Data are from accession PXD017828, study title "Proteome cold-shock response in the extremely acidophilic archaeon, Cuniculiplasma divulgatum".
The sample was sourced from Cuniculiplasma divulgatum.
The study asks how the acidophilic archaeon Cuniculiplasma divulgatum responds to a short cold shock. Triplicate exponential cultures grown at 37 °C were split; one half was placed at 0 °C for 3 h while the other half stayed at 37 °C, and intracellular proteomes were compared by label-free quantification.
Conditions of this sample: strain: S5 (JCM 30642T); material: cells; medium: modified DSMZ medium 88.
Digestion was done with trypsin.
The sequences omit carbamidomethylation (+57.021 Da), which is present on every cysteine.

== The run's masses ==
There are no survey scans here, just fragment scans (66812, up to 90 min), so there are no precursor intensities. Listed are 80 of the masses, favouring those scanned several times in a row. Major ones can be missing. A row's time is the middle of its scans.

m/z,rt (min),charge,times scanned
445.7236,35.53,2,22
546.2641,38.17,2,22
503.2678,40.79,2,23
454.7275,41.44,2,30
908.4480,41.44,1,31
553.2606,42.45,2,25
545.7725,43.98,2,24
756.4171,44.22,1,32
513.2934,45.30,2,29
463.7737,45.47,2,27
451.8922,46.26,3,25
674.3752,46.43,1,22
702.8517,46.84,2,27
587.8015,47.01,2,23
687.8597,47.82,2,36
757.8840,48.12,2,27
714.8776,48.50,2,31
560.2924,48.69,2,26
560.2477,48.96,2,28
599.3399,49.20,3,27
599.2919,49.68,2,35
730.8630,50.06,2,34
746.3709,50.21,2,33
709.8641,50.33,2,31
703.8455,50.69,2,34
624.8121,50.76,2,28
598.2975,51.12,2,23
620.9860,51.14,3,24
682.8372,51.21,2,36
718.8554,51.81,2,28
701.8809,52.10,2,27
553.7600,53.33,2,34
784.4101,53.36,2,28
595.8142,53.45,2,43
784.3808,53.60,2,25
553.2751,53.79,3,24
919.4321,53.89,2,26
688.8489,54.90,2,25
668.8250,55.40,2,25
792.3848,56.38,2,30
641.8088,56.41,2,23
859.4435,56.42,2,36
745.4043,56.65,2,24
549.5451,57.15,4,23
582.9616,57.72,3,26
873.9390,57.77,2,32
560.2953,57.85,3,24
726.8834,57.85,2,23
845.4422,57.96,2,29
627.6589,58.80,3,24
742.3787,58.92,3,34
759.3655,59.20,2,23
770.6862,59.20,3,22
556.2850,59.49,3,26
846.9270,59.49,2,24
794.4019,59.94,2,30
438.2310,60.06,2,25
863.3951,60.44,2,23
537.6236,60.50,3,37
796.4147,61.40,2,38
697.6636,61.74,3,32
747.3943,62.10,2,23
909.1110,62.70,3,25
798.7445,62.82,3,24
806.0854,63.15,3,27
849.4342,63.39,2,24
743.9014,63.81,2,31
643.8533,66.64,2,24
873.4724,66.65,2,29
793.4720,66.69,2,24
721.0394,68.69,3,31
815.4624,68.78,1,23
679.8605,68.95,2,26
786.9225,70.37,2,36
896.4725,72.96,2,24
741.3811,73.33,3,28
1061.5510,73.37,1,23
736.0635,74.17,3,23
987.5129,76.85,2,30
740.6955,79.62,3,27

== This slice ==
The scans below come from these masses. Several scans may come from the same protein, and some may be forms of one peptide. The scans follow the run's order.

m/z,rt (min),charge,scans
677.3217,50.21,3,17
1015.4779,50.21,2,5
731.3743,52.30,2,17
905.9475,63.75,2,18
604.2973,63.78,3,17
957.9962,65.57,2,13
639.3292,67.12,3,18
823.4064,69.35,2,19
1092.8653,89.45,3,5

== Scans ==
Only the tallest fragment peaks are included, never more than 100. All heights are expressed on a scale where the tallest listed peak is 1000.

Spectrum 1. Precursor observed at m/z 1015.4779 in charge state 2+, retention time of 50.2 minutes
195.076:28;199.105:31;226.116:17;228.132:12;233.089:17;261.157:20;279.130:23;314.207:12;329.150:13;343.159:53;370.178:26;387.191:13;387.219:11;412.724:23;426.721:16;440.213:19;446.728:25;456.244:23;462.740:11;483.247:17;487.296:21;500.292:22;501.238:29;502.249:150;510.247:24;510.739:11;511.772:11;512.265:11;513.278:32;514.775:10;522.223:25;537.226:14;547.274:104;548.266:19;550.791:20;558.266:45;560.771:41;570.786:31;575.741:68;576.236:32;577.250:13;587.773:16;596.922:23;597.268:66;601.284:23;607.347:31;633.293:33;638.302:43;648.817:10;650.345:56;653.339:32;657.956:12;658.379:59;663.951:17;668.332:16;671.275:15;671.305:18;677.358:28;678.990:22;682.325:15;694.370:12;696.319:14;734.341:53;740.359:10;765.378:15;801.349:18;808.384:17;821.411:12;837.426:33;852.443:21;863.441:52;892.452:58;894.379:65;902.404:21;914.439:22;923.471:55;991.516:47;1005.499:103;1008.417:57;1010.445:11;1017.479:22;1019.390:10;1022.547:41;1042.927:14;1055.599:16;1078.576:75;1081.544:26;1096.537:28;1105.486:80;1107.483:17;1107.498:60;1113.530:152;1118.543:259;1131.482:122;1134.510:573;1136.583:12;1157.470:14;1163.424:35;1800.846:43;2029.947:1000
Proposed sequence: TQIMHQLAVNCTMPEEK
Reliability: high
Competing matches: -
Protein: DNA repair and recombination protein RadA (radA, A0A1N5SRZ5)
Peak identities:
| m/z | ion |
|---|---|
| 387.191 | y3-H2O |
| 502.249 | y4 |
| 511.772 | b9^2 |
| 633.293 | y5 |
| 648.817 | b11^2 |
| 734.341 | y6 |
| 852.443 | b7 |
| 894.379 | y7 |
| 923.471 | b8 |
| 1008.417 | y8 |
| 1022.547 | b9 |
| 1107.483 | y9 |
| 1136.583 | b10 |
| 1800.846 | y15 |
| 2029.947 | precursor |

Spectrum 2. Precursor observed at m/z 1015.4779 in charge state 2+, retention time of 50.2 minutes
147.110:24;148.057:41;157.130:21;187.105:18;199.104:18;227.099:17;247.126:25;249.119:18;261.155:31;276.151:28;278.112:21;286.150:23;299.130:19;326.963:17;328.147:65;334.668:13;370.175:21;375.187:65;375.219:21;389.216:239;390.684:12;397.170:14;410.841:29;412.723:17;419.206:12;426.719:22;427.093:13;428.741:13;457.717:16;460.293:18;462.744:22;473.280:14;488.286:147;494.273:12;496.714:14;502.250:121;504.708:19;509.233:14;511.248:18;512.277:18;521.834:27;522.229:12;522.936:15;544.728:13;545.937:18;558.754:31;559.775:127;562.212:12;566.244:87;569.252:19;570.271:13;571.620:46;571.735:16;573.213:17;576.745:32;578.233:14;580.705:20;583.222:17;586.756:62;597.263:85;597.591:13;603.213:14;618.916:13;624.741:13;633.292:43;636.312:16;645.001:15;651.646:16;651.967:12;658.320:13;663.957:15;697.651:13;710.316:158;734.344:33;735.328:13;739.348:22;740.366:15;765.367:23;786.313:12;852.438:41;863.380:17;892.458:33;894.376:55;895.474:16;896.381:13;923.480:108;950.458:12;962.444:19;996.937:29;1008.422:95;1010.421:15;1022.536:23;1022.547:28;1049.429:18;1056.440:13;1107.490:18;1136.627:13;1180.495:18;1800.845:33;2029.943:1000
The same precursor as scan 1 and at about the same time. Recurring here: that scan's b9, y4, y5, y6, y7, y8, y9 and y15.
Proposed sequence: TQIMHQLAVNCTMPEEK
Reliability: very high
Competing matches: -
Protein: DNA repair and recombination protein RadA (radA, A0A1N5SRZ5)
Peak identities:
| m/z | ion |
|---|---|
| 147.110 | y1 |
| 276.151 | y2 |
| 502.250 | y4 |
| 504.708 | y8^2 |
| 633.292 | y5 |
| 734.344 | y6 |
| 739.348 | b6 |
| 852.438 | b7 |
| 894.376 | y7 |
| 923.480 | b8 |
| 1008.422 | y8 |
| 1022.547 | b9 |
| 1107.490 | y9 |
| 1800.845 | y15 |
| 2029.943 | precursor |

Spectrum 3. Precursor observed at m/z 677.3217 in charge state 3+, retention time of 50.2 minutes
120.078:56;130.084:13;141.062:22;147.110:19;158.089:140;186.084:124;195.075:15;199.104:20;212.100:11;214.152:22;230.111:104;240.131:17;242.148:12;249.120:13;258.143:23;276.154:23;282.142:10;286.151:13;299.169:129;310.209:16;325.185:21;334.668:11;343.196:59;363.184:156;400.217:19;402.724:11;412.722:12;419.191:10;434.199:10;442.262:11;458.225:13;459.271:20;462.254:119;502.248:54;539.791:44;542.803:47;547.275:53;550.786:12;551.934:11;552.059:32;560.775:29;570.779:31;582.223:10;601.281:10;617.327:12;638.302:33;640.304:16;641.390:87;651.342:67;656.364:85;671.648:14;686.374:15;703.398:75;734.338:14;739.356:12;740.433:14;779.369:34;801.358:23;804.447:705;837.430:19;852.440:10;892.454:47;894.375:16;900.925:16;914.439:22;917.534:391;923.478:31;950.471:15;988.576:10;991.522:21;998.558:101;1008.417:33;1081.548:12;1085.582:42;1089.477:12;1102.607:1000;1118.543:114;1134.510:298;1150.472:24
The same neutral mass as scan 1, at another charge and at about the same time. The peaks in common include that scan's b7, b8, y4, y6, y7 and y8.
Proposed sequence: TQIMHQLAVNCTMPEEK
Reliability: high
Competing matches: -
Protein: DNA repair and recombination protein RadA (radA, A0A1N5SRZ5)
Peak identities:
| m/z | ion |
|---|---|
| 147.110 | y1 |
| 212.100 | b2-H2O |
| 230.111 | b2 |
| 258.143 | y2-H2O |
| 276.154 | y2 |
| 325.185 | b3-H2O |
| 343.196 | b3 |
| 502.248 | y4 |
| 640.304 | b11-NH3^2 |
| 671.648 | precursor-NH3^3 |
| 734.338 | y6 |
| 739.356 | b6 |
| 852.440 | b7 |
| 894.375 | y7 |
| 900.925 | y15^2 |
| 923.478 | b8 |
| 1008.417 | y8 |
| 1089.477 | y9-H2O |

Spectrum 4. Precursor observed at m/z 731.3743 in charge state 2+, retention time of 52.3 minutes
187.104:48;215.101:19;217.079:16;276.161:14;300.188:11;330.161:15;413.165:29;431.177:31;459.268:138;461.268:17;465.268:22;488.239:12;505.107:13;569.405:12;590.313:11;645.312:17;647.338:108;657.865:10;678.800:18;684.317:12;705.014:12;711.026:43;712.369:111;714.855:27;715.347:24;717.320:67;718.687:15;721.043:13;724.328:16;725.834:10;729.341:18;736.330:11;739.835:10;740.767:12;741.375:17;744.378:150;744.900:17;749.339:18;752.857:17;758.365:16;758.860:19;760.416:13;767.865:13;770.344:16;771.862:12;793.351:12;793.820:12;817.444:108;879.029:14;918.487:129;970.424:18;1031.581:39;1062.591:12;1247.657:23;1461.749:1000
Proposed sequence: DVSELTGIGEGSVAK
Reliability: very high
Competing matches: -
Protein: DNA repair and recombination protein RadA (radA, A0A1N5SRZ5)
Peak identities:
| m/z | ion |
|---|---|
| 187.104 | a2 |
| 215.101 | b2 |
| 300.188 | y3-NH3 |
| 413.165 | b4-H2O |
| 431.177 | b4 |
| 461.268 | y5 |
| 590.313 | y6 |
| 645.312 | b6 |
| 647.338 | y7 |
| 684.317 | b7-H2O |
| 760.416 | y8 |
| 817.444 | y9 |
| 918.487 | y10 |
| 1031.581 | y11 |
| 1247.657 | y13 |
| 1461.749 | precursor |

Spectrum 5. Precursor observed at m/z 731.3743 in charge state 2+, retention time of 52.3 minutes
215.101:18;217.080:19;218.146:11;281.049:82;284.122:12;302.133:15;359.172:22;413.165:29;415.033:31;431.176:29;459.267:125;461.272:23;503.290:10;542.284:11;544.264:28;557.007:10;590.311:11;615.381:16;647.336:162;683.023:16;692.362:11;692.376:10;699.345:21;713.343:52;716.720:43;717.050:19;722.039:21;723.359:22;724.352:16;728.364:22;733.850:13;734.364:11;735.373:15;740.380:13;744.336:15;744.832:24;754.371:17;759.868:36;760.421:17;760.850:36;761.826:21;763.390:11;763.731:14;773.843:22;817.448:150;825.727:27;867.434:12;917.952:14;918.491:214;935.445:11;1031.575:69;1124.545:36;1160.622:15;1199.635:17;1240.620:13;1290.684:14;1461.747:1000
The same precursor as scan 4 and at about the same time. Recurring here: scan 4's b4, y5, y6, y7, y8, y9, y10 and y11.
Proposed sequence: DVSELTGIGEGSVAK
Reliability: very high
Competing matches: -
Protein: DNA repair and recombination protein RadA (radA, A0A1N5SRZ5)
Peak identities:
| m/z | ion |
|---|---|
| 215.101 | b2 |
| 218.146 | y2 |
| 284.122 | b3-H2O |
| 302.133 | b3 |
| 413.165 | b4-H2O |
| 431.176 | b4 |
| 461.272 | y5 |
| 544.264 | b5 |
| 590.311 | y6 |
| 647.336 | y7 |
| 760.421 | y8 |
| 817.448 | y9 |
| 918.491 | y10 |
| 1031.575 | y11 |
| 1160.622 | y12 |
| 1461.747 | precursor |

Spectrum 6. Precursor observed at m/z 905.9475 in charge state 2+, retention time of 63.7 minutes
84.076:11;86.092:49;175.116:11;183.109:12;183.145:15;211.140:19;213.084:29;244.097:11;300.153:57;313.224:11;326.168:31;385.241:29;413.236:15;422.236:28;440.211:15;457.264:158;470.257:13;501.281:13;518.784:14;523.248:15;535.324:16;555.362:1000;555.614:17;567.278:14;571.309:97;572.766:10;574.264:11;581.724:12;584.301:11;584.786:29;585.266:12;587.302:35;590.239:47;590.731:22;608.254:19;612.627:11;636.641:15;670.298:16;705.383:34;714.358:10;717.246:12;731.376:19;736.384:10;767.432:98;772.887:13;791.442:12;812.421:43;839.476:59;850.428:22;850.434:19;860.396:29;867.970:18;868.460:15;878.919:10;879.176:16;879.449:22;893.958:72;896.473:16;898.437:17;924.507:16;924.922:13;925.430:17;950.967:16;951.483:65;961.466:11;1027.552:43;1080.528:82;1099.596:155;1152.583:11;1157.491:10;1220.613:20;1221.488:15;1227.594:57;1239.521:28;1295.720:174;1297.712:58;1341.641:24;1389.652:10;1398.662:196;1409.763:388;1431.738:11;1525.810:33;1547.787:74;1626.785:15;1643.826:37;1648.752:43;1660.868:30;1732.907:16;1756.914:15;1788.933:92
Proposed sequence: IADIGNFETGEEIFQK
Reliability: very high
Competing matches: -
Protein: DNA repair and recombination protein RadA (radA, A0A1N5SRZ5)
Peak identities:
| m/z | ion |
|---|---|
| 300.153 | b3 |
| 413.236 | b4 |
| 422.236 | y3 |
| 470.257 | b5 |
| 535.324 | y4 |
| 567.278 | b6-NH3 |
| 584.301 | b6 |
| 714.358 | b7-NH3 |
| 731.376 | b7 |
| 850.428 | y7 |
| 951.483 | y8 |
| 961.466 | b9 |
| 1080.528 | y9 |
| 1227.594 | y10 |
| 1341.641 | y11 |
| 1389.652 | b13 |
| 1398.662 | y12 |
| 1626.785 | y14 |

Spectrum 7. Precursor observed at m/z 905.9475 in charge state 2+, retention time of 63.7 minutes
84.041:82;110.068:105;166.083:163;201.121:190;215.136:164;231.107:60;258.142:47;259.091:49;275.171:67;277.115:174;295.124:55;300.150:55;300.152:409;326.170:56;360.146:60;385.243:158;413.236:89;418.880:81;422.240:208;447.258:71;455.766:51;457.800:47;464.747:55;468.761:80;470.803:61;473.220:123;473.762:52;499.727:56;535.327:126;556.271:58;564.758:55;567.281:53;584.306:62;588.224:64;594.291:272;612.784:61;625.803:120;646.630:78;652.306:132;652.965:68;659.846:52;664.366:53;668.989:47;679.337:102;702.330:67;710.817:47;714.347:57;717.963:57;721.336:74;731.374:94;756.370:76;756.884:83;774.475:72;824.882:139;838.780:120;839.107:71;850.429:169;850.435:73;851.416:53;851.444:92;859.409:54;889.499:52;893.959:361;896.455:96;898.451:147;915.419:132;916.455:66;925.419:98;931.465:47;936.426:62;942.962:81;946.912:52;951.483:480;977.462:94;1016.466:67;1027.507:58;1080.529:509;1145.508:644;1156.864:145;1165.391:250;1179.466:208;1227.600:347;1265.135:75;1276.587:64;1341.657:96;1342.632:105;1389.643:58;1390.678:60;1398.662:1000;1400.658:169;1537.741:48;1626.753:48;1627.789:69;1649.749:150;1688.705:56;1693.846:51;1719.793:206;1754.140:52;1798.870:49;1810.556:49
The same precursor as scan 6 and at about the same time. Recurring here: that scan's y4, y7, y8, y9, y10, y11, y12 and y14.
Proposed sequence: IADIGNFETGEEIFQK
Reliability: very high
Competing matches: -
Protein: DNA repair and recombination protein RadA (radA, A0A1N5SRZ5)
Peak identities:
| m/z | ion |
|---|---|
| 258.142 | y2-NH3 |
| 275.171 | y2 |
| 300.152 | b3 |
| 385.243 | a4 |
| 413.236 | b4 |
| 422.240 | y3 |
| 535.327 | y4 |
| 567.281 | b6-NH3 |
| 584.306 | b6 |
| 664.366 | y5 |
| 714.347 | b7-NH3 |
| 731.374 | b7 |
| 756.370 | y13^2 |
| 850.429 | y7 |
| 951.483 | y8 |
| 1080.529 | y9 |
| 1227.600 | y10 |
| 1276.587 | b12 |
| 1341.657 | y11 |
| 1389.643 | b13 |
| 1398.662 | y12 |
| 1626.753 | y14 |

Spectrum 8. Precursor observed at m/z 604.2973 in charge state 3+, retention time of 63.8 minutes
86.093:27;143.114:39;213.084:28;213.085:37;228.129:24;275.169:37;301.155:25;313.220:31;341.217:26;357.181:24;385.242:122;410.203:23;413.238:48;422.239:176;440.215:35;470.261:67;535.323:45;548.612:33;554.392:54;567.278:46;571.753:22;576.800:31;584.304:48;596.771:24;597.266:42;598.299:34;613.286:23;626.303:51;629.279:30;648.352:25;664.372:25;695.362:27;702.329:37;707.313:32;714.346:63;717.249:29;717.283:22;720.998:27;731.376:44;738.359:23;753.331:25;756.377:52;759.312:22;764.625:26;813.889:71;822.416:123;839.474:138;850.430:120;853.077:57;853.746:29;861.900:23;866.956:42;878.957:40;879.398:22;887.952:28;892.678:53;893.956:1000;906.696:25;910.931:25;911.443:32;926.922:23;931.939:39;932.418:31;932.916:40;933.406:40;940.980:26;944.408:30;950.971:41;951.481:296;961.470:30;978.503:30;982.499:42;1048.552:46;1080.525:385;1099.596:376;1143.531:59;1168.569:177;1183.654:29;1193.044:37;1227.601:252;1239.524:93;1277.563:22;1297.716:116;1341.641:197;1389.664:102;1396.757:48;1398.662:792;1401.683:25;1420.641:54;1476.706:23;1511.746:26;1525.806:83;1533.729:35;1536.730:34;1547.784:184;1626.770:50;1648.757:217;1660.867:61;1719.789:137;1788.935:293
Same neutral mass as scan 6, at another charge and at about the same time. Recurring here: that scan's y4, y7, y8, y9, y10, y11, y12 and y14.
Proposed sequence: IADIGNFETGEEIFQK
Reliability: very high
Competing matches: -
Protein: DNA repair and recombination protein RadA (radA, A0A1N5SRZ5)
Peak identities:
| m/z | ion |
|---|---|
| 275.169 | y2 |
| 357.181 | internal ADIG |
| 413.238 | b4 |
| 422.239 | y3 |
| 470.261 | b5 |
| 535.323 | y4 |
| 567.278 | b6-NH3 |
| 584.304 | b6 |
| 598.299 | precursor-H2O^3 |
| 664.372 | y5 |
| 714.346 | b7-NH3 |
| 731.376 | b7 |
| 756.377 | y13^2 |
| 813.889 | y14^2 |
| 850.430 | y7 |
| 951.481 | y8 |
| 961.470 | b9 |
| 1080.525 | y9 |
| 1227.601 | y10 |
| 1341.641 | y11 |
| 1389.664 | b13 |
| 1398.662 | y12 |
| 1511.746 | y13 |
| 1536.730 | b14 |
| 1626.770 | y14 |

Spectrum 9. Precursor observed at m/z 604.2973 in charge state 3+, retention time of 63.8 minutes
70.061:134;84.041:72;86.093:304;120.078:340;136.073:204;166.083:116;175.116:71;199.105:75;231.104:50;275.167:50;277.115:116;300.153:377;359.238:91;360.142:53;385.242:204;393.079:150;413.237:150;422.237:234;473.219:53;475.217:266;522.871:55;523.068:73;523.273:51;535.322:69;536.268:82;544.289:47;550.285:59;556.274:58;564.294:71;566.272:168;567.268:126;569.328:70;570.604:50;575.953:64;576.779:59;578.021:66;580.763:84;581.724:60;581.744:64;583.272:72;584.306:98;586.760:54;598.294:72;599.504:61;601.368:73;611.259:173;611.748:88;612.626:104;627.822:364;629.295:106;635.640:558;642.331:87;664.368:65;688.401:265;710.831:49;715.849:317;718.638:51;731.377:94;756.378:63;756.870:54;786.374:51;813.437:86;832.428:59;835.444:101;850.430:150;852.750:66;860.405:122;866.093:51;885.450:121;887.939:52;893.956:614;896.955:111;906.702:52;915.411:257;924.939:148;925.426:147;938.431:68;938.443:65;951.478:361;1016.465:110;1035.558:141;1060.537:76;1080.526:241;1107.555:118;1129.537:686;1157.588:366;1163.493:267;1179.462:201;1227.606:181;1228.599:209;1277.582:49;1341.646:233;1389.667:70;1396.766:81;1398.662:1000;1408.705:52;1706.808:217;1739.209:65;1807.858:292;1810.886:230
Same precursor as scan 8 and at about the same time. Shared peaks include scan 8's y5, y7, y8, y9, y10, y11, y12 and y13^2.
Proposed sequence: IADIGNFETGEEIFQK
Reliability: very high
Competing matches: -
Protein: DNA repair and recombination protein RadA (radA, A0A1N5SRZ5)
Peak identities:
| m/z | ion |
|---|---|
| 275.167 | y2 |
| 300.153 | b3 |
| 413.237 | b4 |
| 422.237 | y3 |
| 535.322 | y4 |
| 567.268 | b6-NH3 |
| 584.306 | b6 |
| 598.294 | precursor-H2O^3 |
| 664.368 | y5 |
| 731.377 | b7 |
| 756.378 | y13^2 |
| 832.428 | y7-H2O |
| 850.430 | y7 |
| 860.405 | b8 |
| 951.478 | y8 |
| 1080.526 | y9 |
| 1129.537 | b11-H2O |
| 1227.606 | y10 |
| 1228.599 | y10 iso1 |
| 1341.646 | y11 |
| 1389.667 | b13 |
| 1398.662 | y12 |
| 1810.886 | precursor |

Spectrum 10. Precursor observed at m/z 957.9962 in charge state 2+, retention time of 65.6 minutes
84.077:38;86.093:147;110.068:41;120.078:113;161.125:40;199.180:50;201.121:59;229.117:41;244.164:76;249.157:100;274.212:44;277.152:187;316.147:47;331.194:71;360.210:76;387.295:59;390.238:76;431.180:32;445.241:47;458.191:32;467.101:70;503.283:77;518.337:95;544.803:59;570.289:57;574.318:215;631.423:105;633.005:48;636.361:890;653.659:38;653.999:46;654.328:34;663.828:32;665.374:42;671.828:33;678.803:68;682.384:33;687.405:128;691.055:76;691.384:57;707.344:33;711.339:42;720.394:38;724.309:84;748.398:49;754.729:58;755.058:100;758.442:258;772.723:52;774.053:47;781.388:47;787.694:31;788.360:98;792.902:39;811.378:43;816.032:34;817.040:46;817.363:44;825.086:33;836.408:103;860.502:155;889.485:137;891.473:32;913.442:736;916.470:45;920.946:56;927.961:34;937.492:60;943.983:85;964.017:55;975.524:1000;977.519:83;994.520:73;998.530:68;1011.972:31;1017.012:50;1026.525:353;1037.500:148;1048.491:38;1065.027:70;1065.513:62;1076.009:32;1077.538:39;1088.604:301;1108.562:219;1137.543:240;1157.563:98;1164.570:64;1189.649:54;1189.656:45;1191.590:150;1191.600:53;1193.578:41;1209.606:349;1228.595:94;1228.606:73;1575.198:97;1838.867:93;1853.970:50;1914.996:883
Proposed sequence: LRENGLDDIMAIATASPK
Reliability: very high
Competing matches: -
Protein: DNA repair and recombination protein RadA (radA, A0A1N5SRZ5)
Peak identities:
| m/z | ion |
|---|---|
| 244.164 | y2 |
| 331.194 | y3 |
| 445.241 | y9^2 |
| 503.283 | y5 |
| 570.289 | b5 |
| 574.318 | y6 |
| 665.374 | b6-H2O |
| 687.405 | y7 |
| 758.442 | y8 |
| 781.388 | b7-NH3 |
| 792.902 | b15^2 |
| 836.408 | b16^2 |
| 889.485 | y9 |
| 913.442 | b8 |
| 998.530 | a9 |
| 1026.525 | b9 |
| 1157.563 | b10 |
| 1228.595 | b11 |
| 1914.996 | precursor |

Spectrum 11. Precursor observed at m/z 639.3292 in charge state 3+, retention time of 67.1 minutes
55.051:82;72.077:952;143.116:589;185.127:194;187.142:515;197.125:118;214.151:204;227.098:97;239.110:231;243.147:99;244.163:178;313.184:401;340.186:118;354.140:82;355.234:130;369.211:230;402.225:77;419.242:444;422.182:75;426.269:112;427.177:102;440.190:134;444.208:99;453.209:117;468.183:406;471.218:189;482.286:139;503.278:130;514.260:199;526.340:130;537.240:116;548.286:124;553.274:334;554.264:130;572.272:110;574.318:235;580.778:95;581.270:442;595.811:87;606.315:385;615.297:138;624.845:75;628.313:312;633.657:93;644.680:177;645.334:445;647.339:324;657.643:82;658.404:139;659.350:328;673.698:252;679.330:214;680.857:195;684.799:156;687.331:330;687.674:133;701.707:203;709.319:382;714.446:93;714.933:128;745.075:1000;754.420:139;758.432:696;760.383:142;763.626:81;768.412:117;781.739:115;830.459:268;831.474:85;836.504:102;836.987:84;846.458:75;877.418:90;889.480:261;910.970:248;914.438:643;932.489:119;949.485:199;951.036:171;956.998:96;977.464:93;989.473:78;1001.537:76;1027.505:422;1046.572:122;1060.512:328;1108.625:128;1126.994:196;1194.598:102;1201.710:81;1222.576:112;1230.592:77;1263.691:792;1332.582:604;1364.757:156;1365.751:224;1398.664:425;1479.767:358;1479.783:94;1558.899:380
Against scan 10, this peptide measures about 0.99 Da heavier. Recurring here: scan 10's y2, y5, y6, y8 and y9. Moved by the same mass: that scan's b8 to 914.438, b9 to 1027.505.
Proposed sequence: LREN[Deamidated]GLDDIMAIATASPK
Reliability: low
Competing matches: -
Protein: DNA repair and recombination protein RadA (radA, A0A1N5SRZ5), if the peptide is right
Peak identities:
| m/z | ion |
|---|---|
| 244.163 | y2 |
| 313.184 | y3-H2O |
| 503.278 | y5 |
| 514.260 | b4 |
| 553.274 | b5-H2O |
| 554.264 | b5-NH3 |
| 574.318 | y6 |
| 615.297 | b11^2 |
| 633.657 | precursor-NH3^3 |
| 758.432 | y8 |
| 889.480 | y9 |
| 914.438 | b8 |
| 1027.505 | b9 |

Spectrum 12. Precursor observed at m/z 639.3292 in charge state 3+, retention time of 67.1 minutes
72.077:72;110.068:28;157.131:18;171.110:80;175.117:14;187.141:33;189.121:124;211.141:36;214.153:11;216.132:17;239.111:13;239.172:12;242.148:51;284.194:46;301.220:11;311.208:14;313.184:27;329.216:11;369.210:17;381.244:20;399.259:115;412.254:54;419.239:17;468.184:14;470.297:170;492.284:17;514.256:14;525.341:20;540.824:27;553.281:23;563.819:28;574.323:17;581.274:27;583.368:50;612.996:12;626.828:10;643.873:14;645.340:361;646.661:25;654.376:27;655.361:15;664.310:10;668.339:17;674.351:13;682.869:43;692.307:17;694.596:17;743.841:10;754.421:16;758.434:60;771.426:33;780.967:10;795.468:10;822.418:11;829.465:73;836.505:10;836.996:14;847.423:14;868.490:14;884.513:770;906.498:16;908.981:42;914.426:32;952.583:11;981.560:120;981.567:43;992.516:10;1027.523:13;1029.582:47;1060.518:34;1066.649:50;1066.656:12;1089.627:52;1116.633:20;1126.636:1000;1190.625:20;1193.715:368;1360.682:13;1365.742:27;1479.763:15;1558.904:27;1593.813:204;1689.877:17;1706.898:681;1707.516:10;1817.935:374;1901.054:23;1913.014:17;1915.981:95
Proposed sequence: no peptide assigned

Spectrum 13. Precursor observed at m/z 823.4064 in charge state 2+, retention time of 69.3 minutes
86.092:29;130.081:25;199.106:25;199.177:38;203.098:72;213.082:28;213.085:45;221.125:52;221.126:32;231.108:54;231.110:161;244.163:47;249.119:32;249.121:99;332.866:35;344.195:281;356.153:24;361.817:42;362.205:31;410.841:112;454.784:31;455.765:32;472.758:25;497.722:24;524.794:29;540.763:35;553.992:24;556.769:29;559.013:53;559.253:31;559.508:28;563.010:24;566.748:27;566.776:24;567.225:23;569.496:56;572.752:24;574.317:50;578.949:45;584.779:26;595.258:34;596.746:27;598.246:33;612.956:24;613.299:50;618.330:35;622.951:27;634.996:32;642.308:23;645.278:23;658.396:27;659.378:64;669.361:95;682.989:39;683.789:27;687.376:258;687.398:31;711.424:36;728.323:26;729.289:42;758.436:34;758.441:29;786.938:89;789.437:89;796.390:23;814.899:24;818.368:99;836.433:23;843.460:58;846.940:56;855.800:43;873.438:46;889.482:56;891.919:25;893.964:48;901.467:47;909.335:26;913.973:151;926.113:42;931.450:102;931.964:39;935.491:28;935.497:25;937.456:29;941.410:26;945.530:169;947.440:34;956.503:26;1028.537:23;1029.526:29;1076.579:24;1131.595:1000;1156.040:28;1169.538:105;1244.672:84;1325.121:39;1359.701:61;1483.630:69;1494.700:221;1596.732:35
Relative to scan 10, the neutral mass is about 269.18 Da lighter. Recurring here: scan 10's y2, y6, y7, y8 and y9.
Proposed sequence: ENGLDDIMAIATASPK
Reliability: high
Competing matches: -
Protein: DNA repair and recombination protein RadA (radA, A0A1N5SRZ5)
Peak identities:
| m/z | ion |
|---|---|
| 244.163 | y2 |
| 574.317 | y6 |
| 687.398 | y7 |
| 758.441 | y8 |
| 814.899 | precursor-NH3^2 |
| 889.482 | y9 |
| 941.410 | b9-H2O |

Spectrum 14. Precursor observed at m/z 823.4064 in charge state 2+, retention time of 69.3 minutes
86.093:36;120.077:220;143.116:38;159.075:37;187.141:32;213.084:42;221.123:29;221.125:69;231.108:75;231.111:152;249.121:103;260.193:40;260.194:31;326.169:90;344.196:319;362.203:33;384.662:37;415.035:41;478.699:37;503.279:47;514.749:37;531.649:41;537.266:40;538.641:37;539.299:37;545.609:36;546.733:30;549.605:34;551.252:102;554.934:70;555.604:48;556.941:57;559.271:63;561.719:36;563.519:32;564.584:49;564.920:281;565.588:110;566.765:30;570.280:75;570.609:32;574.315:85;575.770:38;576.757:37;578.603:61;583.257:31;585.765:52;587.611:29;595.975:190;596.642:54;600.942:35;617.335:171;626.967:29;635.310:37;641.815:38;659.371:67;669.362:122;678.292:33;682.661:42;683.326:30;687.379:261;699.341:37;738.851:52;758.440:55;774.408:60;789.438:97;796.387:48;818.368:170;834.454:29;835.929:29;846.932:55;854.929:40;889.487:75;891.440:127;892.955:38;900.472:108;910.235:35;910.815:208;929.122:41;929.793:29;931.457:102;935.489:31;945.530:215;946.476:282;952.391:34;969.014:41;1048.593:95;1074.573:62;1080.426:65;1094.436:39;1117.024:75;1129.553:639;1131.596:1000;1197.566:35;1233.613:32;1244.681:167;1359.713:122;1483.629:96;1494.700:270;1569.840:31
The same precursor as scan 13 and at about the same time. The peaks in common include that scan's y6, y8 and y9.
Proposed sequence: ENGLDDIMAIATASPK
Reliability: high
Competing matches: -
Protein: DNA repair and recombination protein RadA (radA, A0A1N5SRZ5)
Peak identities:
| m/z | ion |
|---|---|
| 503.279 | y5 |
| 574.315 | y6 |
| 758.440 | y8 |
| 889.487 | y9 |

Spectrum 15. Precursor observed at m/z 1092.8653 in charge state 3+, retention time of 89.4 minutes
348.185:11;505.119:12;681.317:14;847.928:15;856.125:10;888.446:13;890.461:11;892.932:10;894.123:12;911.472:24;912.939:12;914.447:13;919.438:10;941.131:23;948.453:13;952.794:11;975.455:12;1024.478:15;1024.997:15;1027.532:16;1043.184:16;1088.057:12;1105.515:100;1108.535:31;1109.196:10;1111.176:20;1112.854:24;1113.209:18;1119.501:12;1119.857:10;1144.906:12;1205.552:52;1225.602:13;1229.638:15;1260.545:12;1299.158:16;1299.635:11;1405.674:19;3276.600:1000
Proposed sequence: LTTGSNNLDSLLGGGLETQSITEFFGEFGSGK
Reliability: low
Competing matches: -
Protein: DNA repair and recombination protein RadA (radA, A0A1N5SRZ5), if the peptide is right
Peak identities:
| m/z | ion |
|---|---|
| 348.185 | y4 |
| 681.317 | y7 |
| 975.455 | y9 |
| 1024.478 | y20^2 |
| 1205.552 | y11 |
| 1229.638 | b12 |
| 1405.674 | y13 |
| 3276.600 | precursor |

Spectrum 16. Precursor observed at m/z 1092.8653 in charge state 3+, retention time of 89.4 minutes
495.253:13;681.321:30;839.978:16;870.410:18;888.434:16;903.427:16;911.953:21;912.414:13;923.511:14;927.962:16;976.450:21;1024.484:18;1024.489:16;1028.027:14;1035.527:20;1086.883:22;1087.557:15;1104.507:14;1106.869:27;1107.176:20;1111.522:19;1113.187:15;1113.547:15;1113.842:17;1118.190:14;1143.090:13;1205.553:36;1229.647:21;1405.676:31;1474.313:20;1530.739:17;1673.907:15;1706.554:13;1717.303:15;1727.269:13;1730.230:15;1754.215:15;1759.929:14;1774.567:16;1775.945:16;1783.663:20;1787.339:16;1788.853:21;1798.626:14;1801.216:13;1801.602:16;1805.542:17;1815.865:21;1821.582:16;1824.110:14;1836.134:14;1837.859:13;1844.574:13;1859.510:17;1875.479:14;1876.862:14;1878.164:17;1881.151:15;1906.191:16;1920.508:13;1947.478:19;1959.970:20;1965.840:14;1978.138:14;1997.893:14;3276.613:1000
Proposed sequence: LTTGSNNLDSLLGGGLETQSITEFFGEFGSGK
Reliability: low
Competing matches: -
Protein: DNA repair and recombination protein RadA (radA, A0A1N5SRZ5), if the peptide is right
Peak identities:
| m/z | ion |
|---|---|
| 495.253 | y5 |
| 681.321 | y7 |
| 1024.484 | y20^2 |
| 1086.883 | precursor-H2O^3 |
| 1104.507 | y10 |
| 1205.553 | y11 |
| 1229.647 | b12 |
| 1405.676 | y13 |
| 1876.862 | y17 |
| 3276.613 | precursor |

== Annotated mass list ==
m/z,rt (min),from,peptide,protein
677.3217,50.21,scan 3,TQIMHQLAVNCTMPEEK,radA
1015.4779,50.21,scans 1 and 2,TQIMHQLAVNCTMPEEK,radA
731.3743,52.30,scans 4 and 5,DVSELTGIGEGSVAK,radA
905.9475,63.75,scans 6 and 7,IADIGNFETGEEIFQK,radA
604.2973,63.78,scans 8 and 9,IADIGNFETGEEIFQK,radA
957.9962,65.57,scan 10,LRENGLDDIMAIATASPK,radA
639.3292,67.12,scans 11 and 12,LREN[Deamidated]GLDDIMAIATASPK (uncertain),"radA, if the peptide is right"
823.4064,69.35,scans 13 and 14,ENGLDDIMAIATASPK,radA
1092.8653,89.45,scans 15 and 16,LTTGSNNLDSLLGGGLETQSITEFFGEFGSGK (uncertain),"radA, if the peptide is right"

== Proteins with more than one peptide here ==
- Scans 1, 2, 3, 4, 5, 6, 7, 8, 9, 10, 13 and 14: 5 peptides of DNA repair and recombination protein RadA (radA, A0A1N5SRZ5). These scans cover residues 36-68, 76-91 and 130-146 of its 331 residues. Scans 11, 15 and 16 may belong here too.